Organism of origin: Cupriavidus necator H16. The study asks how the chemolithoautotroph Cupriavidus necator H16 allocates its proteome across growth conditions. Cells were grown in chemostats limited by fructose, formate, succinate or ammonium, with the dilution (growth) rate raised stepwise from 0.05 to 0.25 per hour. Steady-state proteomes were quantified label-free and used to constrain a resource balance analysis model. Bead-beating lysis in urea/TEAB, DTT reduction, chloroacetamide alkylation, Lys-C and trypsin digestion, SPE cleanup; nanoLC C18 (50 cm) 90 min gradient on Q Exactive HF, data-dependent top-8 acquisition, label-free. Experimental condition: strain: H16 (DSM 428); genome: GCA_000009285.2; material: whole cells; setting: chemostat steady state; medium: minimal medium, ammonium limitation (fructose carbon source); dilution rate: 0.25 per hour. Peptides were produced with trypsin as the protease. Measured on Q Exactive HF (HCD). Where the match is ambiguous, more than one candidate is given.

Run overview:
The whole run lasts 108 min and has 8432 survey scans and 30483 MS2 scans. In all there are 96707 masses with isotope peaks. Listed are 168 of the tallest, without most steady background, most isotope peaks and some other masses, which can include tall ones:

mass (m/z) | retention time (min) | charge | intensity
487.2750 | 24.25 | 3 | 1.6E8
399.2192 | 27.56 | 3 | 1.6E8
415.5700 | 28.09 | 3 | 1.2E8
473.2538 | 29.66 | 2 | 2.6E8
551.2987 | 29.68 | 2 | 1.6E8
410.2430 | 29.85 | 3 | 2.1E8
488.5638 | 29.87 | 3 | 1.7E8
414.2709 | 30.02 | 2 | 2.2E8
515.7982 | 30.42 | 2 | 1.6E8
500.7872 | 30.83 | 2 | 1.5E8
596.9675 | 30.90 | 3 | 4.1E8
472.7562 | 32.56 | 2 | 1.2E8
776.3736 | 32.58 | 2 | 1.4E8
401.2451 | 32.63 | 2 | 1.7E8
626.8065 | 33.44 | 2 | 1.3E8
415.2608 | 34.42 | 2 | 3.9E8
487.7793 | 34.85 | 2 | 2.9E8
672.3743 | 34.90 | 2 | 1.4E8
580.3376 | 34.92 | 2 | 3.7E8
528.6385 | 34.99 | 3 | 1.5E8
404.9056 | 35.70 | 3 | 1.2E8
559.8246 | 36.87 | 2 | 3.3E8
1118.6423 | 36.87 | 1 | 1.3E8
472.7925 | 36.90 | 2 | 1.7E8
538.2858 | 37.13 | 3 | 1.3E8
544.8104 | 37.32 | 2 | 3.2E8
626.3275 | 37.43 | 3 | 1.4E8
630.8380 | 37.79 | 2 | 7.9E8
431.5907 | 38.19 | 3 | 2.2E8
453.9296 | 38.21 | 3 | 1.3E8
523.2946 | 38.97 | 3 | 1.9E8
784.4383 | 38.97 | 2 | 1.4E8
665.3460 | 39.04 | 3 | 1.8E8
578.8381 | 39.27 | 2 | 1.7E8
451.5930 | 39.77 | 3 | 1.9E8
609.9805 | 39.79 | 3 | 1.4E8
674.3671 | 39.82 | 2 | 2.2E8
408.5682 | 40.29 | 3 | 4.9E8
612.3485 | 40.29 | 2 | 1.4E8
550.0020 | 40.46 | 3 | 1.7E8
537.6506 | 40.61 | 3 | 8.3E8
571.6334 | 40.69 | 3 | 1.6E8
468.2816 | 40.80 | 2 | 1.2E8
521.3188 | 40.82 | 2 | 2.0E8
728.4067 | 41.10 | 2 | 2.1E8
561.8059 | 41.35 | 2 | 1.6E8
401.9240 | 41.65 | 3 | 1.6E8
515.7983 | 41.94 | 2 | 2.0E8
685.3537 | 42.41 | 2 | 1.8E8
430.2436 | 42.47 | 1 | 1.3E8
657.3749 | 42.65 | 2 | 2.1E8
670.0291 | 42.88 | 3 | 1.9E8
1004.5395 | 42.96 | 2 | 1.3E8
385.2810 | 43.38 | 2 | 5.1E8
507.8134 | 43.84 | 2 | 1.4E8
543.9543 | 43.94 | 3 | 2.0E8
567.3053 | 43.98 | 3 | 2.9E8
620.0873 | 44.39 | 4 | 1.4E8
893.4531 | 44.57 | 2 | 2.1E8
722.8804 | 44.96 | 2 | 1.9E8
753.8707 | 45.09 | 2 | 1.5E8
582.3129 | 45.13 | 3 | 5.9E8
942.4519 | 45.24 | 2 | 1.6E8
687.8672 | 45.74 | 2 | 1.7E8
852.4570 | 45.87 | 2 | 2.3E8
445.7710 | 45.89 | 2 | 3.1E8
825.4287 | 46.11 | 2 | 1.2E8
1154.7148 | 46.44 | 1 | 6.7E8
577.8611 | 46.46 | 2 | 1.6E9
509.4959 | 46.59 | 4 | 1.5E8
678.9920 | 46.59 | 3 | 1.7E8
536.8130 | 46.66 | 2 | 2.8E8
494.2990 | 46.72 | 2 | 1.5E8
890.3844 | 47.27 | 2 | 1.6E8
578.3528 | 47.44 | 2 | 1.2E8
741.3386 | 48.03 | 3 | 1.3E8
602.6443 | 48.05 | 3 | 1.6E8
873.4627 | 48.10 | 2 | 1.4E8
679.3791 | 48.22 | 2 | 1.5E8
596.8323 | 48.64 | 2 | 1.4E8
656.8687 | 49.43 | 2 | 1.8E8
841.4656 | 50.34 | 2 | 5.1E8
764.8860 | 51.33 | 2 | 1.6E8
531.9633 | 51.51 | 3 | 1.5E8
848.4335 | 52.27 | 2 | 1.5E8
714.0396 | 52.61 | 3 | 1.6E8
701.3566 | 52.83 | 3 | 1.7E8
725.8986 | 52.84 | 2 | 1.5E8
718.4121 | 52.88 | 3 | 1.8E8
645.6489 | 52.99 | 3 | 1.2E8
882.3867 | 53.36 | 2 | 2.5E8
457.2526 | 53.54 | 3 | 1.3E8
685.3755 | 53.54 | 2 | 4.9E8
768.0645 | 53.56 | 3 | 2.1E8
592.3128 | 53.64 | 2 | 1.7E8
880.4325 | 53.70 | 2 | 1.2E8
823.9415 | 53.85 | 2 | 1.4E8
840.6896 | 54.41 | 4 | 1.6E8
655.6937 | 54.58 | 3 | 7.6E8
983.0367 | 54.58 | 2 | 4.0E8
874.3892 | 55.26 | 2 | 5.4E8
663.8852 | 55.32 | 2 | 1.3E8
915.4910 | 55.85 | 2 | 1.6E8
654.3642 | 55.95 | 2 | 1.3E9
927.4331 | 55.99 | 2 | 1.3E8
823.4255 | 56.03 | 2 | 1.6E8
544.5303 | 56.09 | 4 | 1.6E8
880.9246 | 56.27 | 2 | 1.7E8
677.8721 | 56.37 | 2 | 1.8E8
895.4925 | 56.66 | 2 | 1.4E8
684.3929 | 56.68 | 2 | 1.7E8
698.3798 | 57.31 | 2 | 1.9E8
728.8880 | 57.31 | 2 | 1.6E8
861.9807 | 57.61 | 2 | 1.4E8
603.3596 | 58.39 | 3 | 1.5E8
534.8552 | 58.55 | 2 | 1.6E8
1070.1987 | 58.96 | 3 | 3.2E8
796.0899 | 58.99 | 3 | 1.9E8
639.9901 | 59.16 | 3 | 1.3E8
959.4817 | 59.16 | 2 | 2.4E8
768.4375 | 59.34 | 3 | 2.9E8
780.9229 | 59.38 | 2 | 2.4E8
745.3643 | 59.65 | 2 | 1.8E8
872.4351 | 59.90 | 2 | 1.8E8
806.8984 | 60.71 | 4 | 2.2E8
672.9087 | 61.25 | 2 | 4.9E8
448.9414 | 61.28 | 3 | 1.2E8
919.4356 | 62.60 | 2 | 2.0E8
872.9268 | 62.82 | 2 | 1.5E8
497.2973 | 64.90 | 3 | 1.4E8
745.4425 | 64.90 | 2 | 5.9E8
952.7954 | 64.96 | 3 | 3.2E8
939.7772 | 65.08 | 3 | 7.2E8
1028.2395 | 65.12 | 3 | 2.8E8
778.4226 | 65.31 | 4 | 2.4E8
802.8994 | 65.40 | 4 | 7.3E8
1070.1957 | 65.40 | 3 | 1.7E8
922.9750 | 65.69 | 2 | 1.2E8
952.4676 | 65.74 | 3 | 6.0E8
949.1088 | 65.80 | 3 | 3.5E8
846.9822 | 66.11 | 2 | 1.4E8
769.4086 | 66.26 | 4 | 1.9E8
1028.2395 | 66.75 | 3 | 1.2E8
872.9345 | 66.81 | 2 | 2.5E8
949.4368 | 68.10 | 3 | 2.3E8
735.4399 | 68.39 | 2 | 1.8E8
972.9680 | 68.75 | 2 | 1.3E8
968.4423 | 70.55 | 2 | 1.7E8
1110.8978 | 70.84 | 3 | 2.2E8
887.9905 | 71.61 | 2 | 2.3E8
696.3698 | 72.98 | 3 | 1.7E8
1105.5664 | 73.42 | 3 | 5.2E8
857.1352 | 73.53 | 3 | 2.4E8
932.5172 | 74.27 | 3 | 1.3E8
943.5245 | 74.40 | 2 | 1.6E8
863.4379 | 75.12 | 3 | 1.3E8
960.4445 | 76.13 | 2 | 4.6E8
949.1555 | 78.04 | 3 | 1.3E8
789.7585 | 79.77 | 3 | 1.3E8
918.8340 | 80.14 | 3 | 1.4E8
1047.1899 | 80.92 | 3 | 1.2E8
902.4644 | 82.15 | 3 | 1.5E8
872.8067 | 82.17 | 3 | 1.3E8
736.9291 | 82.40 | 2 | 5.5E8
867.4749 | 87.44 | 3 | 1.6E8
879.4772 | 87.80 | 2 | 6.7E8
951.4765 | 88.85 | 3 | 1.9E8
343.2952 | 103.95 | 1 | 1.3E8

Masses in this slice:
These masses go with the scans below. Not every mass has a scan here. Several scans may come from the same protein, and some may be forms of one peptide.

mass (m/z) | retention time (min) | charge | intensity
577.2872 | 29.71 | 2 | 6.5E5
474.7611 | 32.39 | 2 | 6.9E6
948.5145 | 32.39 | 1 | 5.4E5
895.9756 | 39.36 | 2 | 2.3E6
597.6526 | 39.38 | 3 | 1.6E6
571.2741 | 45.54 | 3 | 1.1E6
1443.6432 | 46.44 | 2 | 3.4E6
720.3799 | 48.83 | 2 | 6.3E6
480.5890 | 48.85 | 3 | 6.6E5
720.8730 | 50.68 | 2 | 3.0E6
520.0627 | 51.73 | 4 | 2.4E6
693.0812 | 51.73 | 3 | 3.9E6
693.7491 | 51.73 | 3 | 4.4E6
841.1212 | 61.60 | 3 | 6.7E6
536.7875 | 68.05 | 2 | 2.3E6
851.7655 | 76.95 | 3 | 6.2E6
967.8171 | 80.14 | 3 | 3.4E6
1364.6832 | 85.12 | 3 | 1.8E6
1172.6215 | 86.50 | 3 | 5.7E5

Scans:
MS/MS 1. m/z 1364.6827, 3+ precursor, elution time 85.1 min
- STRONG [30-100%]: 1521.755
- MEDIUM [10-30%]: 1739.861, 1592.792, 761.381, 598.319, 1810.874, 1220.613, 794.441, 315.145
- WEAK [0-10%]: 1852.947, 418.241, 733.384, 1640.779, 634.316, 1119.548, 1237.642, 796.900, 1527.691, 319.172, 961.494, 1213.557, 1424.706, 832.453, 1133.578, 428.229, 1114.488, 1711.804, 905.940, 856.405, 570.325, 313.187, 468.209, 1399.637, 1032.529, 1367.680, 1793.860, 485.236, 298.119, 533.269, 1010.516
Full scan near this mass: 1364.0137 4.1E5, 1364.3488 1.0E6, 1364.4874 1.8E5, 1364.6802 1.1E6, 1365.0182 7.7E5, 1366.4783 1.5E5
Shortlist:
* AIQN(deam)GLPVSENITDEEVWQLIFAPGFSTAEVVTDVSGR picked at isotope +2, 0.90
From: Chemotaxis protein CheA (cheA1, Q0K4N4)
Ion assignments: 313.19 b3, 315.15 internal WQ, 319.17 y3, 418.24 y4, 428.23 internal WQL, 468.21 b5-NH3, 485.24 b5, 533.27 y5, 570.33 a6, 598.32 b6, 634.32 y6, 733.38 y7, 761.38 y15++, 794.44 b8, 796.90 y16++, 832.45 y8, 961.49 y9, 1010.52 b10, 1032.53 y10, 1133.58 y11, 1220.61 y12, 1237.64 b12, 1367.68 y13, 1424.71 y14, 1521.76 y15, 1592.79 y16, 1711.80 b16, 1739.86 y17, 1793.86 b17-NH3, 1810.87 b17, 1852.95 y18

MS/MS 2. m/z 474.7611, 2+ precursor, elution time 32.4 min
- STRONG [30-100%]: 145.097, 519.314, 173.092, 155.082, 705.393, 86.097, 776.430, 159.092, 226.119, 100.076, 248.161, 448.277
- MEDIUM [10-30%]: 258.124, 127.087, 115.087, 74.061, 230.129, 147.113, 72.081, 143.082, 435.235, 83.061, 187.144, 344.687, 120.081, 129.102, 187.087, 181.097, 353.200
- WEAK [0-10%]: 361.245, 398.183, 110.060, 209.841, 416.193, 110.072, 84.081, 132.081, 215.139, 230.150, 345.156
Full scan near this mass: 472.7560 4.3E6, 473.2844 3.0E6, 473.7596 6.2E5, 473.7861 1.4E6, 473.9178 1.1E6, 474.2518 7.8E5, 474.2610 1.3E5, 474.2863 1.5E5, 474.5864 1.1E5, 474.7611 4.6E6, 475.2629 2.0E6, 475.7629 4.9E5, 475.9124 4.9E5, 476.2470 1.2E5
Shortlist:
* ATAWASITK, 0.99
From: Hypothetical membrane associated protein (H16_A0319, Q0KEV1)
Ion assignments: 74.06 imm(T), 84.08 imm(K-NH3), 86.10 imm(L/I), 129.10 y1-H2O, 145.10 a2, 147.11 y1, 155.08 b2-H2O, 159.09 imm(W), 173.09 b2, 187.14 internal IT-CO, 215.14 internal IT, 226.12 b3-H2O, 230.13 internal AW-CO, 230.15 y2-H2O, 248.16 y2, 258.12 internal AW, 344.69 y6-NH3++, 345.16 internal WAS, 353.20 y6++, 361.25 y3, 416.19 internal AWAS, 448.28 y4, 519.31 y5, 705.39 y6, 776.43 y7

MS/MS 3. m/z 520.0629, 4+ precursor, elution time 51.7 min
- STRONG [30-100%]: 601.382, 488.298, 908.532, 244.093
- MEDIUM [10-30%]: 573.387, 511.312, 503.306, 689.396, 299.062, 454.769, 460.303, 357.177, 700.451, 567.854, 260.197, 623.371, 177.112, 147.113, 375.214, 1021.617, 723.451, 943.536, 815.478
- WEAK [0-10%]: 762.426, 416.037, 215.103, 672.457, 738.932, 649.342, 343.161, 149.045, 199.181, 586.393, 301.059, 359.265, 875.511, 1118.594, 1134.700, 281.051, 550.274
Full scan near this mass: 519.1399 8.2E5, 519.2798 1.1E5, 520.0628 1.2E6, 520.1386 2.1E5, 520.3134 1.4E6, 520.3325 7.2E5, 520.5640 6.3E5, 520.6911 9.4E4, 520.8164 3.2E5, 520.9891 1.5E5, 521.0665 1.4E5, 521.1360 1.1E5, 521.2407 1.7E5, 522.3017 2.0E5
Shortlist:
* RFALLVDQLIGQHQVVLK, 0.99
From: Chemotaxis protein CheA (cheA1, Q0K4N4)
Ion assignments: 147.11 y1, 215.10 internal VD, 244.09 internal DQ, 260.20 y2, 343.16 internal VDQ, 357.18 internal DQL, 359.27 y3, 375.21 b3, 454.77 y8++, 460.30 a4, 488.30 b4, 511.31 y9++, 567.85 y10++, 573.39 a5, 586.39 y5, 601.38 b5, 623.37 y11-NH3++, 672.46 a6, 689.40 y12++, 700.45 b6, 723.45 y6, 738.93 y13++, 815.48 b7, 908.53 y8, 943.54 b8, 1021.62 y9, 1134.70 y10

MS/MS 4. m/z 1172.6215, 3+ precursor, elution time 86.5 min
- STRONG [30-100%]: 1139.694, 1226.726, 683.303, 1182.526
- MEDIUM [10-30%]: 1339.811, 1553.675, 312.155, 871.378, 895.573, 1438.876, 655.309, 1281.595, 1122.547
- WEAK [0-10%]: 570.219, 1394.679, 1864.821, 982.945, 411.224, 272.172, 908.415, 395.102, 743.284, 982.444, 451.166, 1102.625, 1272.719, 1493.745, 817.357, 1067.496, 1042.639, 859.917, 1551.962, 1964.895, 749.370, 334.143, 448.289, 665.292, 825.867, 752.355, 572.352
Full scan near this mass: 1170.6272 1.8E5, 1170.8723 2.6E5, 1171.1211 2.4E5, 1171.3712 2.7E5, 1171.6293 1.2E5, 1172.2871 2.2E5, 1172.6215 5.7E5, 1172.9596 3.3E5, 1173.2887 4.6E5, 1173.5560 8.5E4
Shortlist:
* AGFTPTITM(ox)EATEPLAALGLVAAGLGVTTIQQSLR picked at isotope +1, 0.40
From: LysR family transcriptional regulator (H16_A1690, Q0KB06), if the peptide is right
Ion assignments: 1102.63 y10, 1272.72 y12

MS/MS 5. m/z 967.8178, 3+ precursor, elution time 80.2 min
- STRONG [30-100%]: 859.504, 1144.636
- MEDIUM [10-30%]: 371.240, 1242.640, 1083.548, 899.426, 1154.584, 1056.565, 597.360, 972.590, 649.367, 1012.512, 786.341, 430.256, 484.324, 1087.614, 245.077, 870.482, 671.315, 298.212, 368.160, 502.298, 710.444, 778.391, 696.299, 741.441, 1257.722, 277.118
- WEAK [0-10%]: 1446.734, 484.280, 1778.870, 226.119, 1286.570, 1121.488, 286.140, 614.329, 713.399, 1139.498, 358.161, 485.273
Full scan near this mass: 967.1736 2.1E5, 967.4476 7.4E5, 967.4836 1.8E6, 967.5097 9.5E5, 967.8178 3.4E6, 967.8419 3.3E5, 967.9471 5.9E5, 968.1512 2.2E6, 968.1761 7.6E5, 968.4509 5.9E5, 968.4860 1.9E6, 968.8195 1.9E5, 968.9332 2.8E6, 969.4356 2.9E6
Shortlist:
* GYFEQAN(deam)GGTLFLDEIGDLPLFQQVK picked at isotope +1, 0.90
From: Sigma-54-dependent Fis family transcriptional regulator (H16_B0193, Q0K4T0)
Ion assignments: 245.08 internal DE, 277.12 internal FE, 286.14 internal IGD, 358.16 internal LDE, 368.16 b3, 430.26 y7++, 485.27 y4-NH3, 502.30 y4, 614.33 internal PLFQQ, 649.37 y5, 696.30 b6, 713.40 internal PLFQQV, 859.50 y7, 972.59 y8, 1087.61 y9, 1121.49 b11-H2O, 1139.50 b11, 1144.64 y10, 1257.72 y11, 1286.57 b12

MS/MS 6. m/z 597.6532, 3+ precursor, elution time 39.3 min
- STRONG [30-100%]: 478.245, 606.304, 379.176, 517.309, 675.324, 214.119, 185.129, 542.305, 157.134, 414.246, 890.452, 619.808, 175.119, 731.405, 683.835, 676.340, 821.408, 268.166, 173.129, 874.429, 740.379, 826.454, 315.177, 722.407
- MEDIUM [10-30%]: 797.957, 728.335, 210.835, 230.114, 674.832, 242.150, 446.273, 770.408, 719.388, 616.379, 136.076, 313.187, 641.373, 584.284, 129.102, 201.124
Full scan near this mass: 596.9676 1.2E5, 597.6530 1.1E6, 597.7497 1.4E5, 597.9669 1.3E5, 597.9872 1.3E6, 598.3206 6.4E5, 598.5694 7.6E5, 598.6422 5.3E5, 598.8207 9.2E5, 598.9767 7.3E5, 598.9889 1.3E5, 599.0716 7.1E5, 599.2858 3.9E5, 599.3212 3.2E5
Shortlist:
* IATVTQSSLGNLQVGM(ox)R, 0.90
From: Glycine zipper 2TM domain-containing protein (H16_A0946, Q0KD30)
Ion assignments: 157.13 a2, 175.12 y1, 185.13 b2, 268.17 b3-H2O, 315.18 y3-CH4SO, 379.18 y3, 414.25 y4-CH4SO, 478.25 y4, 542.31 y5-CH4SO, 606.30 y5, 719.39 y6, 770.41 b8-H2O, 826.45 y8-CH4SO, 890.45 y8

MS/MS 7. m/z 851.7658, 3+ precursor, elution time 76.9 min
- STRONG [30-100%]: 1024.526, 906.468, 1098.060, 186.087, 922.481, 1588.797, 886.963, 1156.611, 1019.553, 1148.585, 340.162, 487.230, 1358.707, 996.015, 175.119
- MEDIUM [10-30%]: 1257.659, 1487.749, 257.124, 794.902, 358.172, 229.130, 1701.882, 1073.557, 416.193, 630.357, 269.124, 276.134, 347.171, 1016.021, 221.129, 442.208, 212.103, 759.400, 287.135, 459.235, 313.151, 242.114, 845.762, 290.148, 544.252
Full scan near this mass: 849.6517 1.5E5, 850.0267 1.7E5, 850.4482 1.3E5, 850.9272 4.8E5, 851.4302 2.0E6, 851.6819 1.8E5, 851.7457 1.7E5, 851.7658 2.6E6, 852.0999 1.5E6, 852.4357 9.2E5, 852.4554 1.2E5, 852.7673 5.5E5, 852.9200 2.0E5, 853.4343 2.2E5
Shortlist:
* GGAATFGFAALTETTHIFENLLDR picked at isotope +1, 0.99
From: Chemotaxis protein CheA (cheA1, Q0K4N4)
Ion assignments: 175.12 y1, 186.09 b3, 229.13 a4, 257.12 b4, 276.13 internal GFA, 290.15 y2, 340.16 b5-H2O, 347.17 internal GFAA, 358.17 b5, 487.23 b6-H2O, 544.25 b7-H2O, 630.36 y5, 759.40 y6, 794.90 y13++, 845.76 precursor-NH3+++, 886.96 y15++, 906.47 y7, 922.48 y16++, 996.02 y17++, 1016.02 y18-NH3++, 1019.55 y8, 1024.53 y18++, 1098.06 y19++, 1148.59 y20++, 1156.61 y9, 1257.66 y10, 1358.71 y11, 1487.75 y12, 1588.80 y13, 1701.88 y14

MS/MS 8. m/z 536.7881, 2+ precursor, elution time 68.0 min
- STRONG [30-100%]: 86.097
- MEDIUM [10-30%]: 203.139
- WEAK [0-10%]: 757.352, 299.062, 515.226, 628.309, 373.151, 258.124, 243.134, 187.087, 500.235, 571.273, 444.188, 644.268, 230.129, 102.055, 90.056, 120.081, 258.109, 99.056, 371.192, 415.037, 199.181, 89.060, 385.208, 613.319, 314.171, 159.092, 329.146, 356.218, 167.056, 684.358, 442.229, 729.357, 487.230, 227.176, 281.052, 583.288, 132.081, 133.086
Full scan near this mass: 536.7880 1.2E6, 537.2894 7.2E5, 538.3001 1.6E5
Shortlist:
* AWDAAIELIA, 0.99
From: DUF932 domain-containing protein (PHG299, Q7WX43)
Ion assignments: 86.10 imm(L/I), 90.06 y1, 102.06 imm(E), 159.09 imm(W), 199.18 internal LI-CO, 203.14 y2, 227.18 internal LI, 230.13 a2, 243.13 internal IE, 258.11 internal DAA, 258.12 b2, 314.17 internal AIE, 356.22 internal IEL, 371.19 internal DAAI, 373.15 b3, 385.21 internal AAIE, 444.19 b4, 487.23 a5, 515.23 b5, 628.31 b6, 729.36 a7, 757.35 b7

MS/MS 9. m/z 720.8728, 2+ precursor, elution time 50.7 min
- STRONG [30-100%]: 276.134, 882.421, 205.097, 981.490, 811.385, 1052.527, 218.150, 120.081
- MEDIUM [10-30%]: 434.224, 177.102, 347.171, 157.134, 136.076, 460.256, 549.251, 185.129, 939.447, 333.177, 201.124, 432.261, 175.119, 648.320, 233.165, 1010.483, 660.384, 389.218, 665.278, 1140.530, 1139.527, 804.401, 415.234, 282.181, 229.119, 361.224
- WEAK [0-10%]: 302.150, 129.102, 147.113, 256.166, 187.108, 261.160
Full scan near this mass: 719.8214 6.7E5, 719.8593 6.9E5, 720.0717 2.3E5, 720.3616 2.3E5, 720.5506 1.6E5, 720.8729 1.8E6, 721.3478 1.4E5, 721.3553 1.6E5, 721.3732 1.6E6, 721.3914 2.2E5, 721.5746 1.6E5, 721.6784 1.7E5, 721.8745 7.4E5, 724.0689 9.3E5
Shortlist:
* GFALAVAYVDTN(deam)AK, 0.99
From: Hypothetical membrane associated protein (H16_A0319, Q0KEV1)
Ion assignments: 120.08 imm(F), 129.10 y1-H2O, 136.08 imm(Y), 147.11 y1, 157.13 internal AL-CO, 177.10 a2, 185.13 internal AL, 201.12 y2-NH3, 205.10 b2, 218.15 y2, 256.17 internal ALA, 276.13 b3, 333.18 y3, 361.22 a4, 389.22 b4, 432.26 a5, 434.22 y4, 460.26 b5, 549.25 y5, 648.32 y6, 811.39 y7, 882.42 y8, 981.49 y9, 1052.53 y10

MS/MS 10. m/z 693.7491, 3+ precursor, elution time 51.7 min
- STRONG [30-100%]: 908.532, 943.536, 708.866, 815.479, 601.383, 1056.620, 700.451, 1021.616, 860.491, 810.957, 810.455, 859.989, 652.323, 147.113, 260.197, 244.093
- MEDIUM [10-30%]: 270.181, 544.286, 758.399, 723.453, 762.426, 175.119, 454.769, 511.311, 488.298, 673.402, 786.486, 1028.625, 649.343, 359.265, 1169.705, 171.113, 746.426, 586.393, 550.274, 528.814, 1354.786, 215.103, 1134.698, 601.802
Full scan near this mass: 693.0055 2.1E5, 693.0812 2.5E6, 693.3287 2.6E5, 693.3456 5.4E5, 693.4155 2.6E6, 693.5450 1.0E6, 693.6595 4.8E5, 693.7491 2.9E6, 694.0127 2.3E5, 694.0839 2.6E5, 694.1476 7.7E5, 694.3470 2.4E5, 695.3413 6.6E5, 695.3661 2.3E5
Shortlist:
* RFALLVDQLIGQHQVVLK picked at isotope +2, 0.99
From: Chemotaxis protein CheA (cheA1, Q0K4N4)
Ion assignments: 147.11 y1, 171.11 internal IG, 215.10 internal VD, 244.09 internal DQ, 260.20 y2, 359.27 y3, 454.77 y8++, 488.30 b4, 511.31 y9++, 528.81 b9++, 586.39 y5, 601.38 b5, 700.45 b6, 723.45 y6, 746.43 b13++, 810.46 b14++, 810.96 b14++ 13C, 815.48 b7, 859.99 b15++, 860.49 b15++ 13C, 908.53 y8, 943.54 b8, 1021.62 y9, 1028.63 a9, 1056.62 b9, 1134.70 y10, 1169.71 b10, 1354.79 b12

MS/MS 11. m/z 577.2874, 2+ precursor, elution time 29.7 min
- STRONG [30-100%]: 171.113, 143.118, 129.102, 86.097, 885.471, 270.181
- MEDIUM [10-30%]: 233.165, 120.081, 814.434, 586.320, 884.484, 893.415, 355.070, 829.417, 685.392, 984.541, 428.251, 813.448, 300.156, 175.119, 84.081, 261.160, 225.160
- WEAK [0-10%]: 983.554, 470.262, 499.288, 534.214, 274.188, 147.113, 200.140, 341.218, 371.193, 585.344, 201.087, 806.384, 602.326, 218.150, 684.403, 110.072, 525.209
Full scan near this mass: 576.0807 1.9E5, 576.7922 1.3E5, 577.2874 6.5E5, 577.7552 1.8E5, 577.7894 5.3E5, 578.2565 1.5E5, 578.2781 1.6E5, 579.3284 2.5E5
Shortlist:
* LFSGM(ox)GQLER, 0.90
From: Chemotaxis protein CheA (cheA1, Q0K4N4)
Ion assignments: 86.10 imm(L/I), 120.08 imm(F), 175.12 y1, 233.17 a2, 261.16 b2, 602.33 y5, 806.38 y7, 829.42 y8-CH4SO, 893.42 y8

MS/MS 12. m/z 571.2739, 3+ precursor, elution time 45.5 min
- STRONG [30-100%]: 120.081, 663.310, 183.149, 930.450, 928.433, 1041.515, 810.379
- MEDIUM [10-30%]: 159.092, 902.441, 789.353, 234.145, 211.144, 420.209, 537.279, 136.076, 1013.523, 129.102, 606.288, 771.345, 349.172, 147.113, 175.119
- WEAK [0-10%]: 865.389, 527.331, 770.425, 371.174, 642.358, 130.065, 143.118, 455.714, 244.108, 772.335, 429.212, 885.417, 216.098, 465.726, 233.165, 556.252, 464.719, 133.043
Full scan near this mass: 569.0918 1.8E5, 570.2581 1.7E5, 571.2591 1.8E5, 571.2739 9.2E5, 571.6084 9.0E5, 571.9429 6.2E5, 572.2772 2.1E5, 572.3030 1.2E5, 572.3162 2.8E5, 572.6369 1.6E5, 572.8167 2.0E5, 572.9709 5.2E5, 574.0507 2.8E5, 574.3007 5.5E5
Shortlist:
* YSHSVTNLFGWADSK, 0.99
From: Hypothetical membrane associated protein (H16_A0319, Q0KEV1)
Ion assignments: 120.08 imm(F), 129.10 y1-H2O, 136.08 imm(Y), 147.11 y1, 159.09 imm(W), 216.10 internal TN, 234.15 y2, 244.11 internal GW, 349.17 y3, 420.21 y4, 556.25 b5-H2O, 606.29 y5, 663.31 y6, 771.35 b7-H2O, 789.35 b7, 810.38 y7, 885.42 b8-NH3, 902.44 b8

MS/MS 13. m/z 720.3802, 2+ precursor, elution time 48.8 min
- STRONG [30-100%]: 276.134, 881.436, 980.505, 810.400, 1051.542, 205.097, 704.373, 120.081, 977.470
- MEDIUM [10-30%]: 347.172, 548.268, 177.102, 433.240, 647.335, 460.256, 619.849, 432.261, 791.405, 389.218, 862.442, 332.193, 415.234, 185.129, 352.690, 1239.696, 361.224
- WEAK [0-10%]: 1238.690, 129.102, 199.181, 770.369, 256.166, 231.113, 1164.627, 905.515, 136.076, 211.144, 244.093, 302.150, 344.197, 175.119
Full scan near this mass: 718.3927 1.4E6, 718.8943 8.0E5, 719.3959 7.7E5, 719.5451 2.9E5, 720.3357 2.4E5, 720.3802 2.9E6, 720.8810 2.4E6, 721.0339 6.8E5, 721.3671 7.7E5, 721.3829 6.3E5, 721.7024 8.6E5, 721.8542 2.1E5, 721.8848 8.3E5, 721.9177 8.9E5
Relative to scan 9, this peptide measures about 0.99 Da lighter. The peaks in common include that scan's b2, b3, b4 and b5. Moved by the same mass: that scan's y3 to 332.19, y4 to 433.24, y5 to 548.27, y6 to 647.34, y7 to 810.40.
Shortlist:
* GFALAVAYVDTNAK, 0.99
From: Hypothetical membrane associated protein (H16_A0319, Q0KEV1)
Ion assignments: 120.08 imm(F), 129.10 y1-H2O, 136.08 imm(Y), 177.10 a2, 185.13 internal AL, 205.10 b2, 256.17 internal ALA, 276.13 b3, 332.19 y3, 361.22 a4, 389.22 b4, 415.23 y4-H2O, 432.26 a5, 433.24 y4, 460.26 b5, 548.27 y5, 647.34 y6, 810.40 y7, 881.44 y8, 980.51 y9, 1051.54 y10, 1164.63 y11

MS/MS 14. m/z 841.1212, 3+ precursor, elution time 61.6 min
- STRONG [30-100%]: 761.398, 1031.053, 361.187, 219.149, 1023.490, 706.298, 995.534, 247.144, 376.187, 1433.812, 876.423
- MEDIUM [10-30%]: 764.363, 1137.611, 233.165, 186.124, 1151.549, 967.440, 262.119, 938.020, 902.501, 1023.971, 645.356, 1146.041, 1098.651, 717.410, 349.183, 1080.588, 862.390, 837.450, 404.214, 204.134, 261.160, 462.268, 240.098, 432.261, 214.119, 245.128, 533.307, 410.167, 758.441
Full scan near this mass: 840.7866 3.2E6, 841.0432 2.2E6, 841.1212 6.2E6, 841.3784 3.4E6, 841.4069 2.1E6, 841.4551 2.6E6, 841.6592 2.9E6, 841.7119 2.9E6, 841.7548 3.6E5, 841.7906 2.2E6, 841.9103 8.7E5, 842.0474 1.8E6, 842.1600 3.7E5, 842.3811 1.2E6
Shortlist:
* VFNVADALQEPTHGIAVILQAEGK picked at isotope +1, 0.99
From: Chemotaxis protein CheA (cheA1, Q0K4N4)
Ion assignments: 186.12 y2-H2O, 204.13 y2, 214.12 internal NV, 219.15 a2, 247.14 b2, 262.12 internal FN, 361.19 b3, 404.21 y4, 645.36 y6, 717.41 y14++, 758.44 y7, 837.45 y16-NH3++, 902.50 y17++, 938.02 y18++, 995.53 y19++, 1031.05 y20++, 1080.59 y21++, 1098.65 y11, 1137.61 y22++, 1433.81 y14

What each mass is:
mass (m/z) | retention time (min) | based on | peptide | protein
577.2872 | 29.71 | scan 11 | LFSGM(ox)GQLER | cheA1
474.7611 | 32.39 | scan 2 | ATAWASITK | Hypothetical membrane associated protein (Q0KEV1)
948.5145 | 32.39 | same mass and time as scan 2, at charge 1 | ATAWASITK | Hypothetical membrane associated protein (Q0KEV1)
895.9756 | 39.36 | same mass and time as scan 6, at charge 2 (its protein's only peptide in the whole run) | IATVTQSSLGNLQVGM(ox)R | Glycine zipper 2TM domain-containing protein (Q0KD30) (rests on one peptide)
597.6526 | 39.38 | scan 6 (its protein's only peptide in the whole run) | IATVTQSSLGNLQVGM(ox)R | Glycine zipper 2TM domain-containing protein (Q0KD30) (rests on one peptide)
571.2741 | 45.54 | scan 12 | YSHSVTNLFGWADSK | Hypothetical membrane associated protein (Q0KEV1)
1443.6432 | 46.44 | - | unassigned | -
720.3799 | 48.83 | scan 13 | GFALAVAYVDTNAK | Hypothetical membrane associated protein (Q0KEV1)
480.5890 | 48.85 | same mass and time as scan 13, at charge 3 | GFALAVAYVDTNAK | Hypothetical membrane associated protein (Q0KEV1)
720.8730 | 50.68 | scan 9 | GFALAVAYVDTN(deam)AK | Hypothetical membrane associated protein (Q0KEV1)
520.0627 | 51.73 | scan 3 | RFALLVDQLIGQHQVVLK | cheA1
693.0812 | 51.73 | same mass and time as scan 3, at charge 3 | RFALLVDQLIGQHQVVLK | cheA1
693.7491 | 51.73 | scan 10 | RFALLVDQLIGQHQVVLK picked at isotope +2 | cheA1
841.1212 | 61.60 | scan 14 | VFNVADALQEPTHGIAVILQAEGK picked at isotope +1 | cheA1
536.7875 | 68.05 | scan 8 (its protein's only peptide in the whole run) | AWDAAIELIA | PHG299 (rests on one peptide)
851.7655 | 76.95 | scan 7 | GGAATFGFAALTETTHIFENLLDR picked at isotope +1 | cheA1
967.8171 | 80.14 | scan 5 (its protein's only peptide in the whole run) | GYFEQAN(deam)GGTLFLDEIGDLPLFQQVK picked at isotope +1 | Sigma-54-dependent Fis family transcriptional regulator (Q0K4T0) (rests on one peptide)
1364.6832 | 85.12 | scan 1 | AIQN(deam)GLPVSENITDEEVWQLIFAPGFSTAEVVTDVSGR picked at isotope +2 | cheA1
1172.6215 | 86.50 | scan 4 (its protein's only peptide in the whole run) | AGFTPTITM(ox)EATEPLAALGLVAAGLGVTTIQQSLR picked at isotope +1 (only a guess) | LysR family transcriptional regulator (Q0KB06), if the peptide is right (rests on one peptide)

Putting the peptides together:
- Scans 1, 3, 7, 10, 11 and 14: 5 peptides of Chemotaxis protein CheA (cheA1, Q0K4N4). These scans cover residues 54-77, 315-324, 446-483 and 579-620 of its 666 residues.
- Scans 2, 9, 12 and 13: 3 peptides of Hypothetical membrane associated protein (H16_A0319, Q0KEV1). These scans cover residues 161-175, 226-239 and 255-263 of its 265 residues.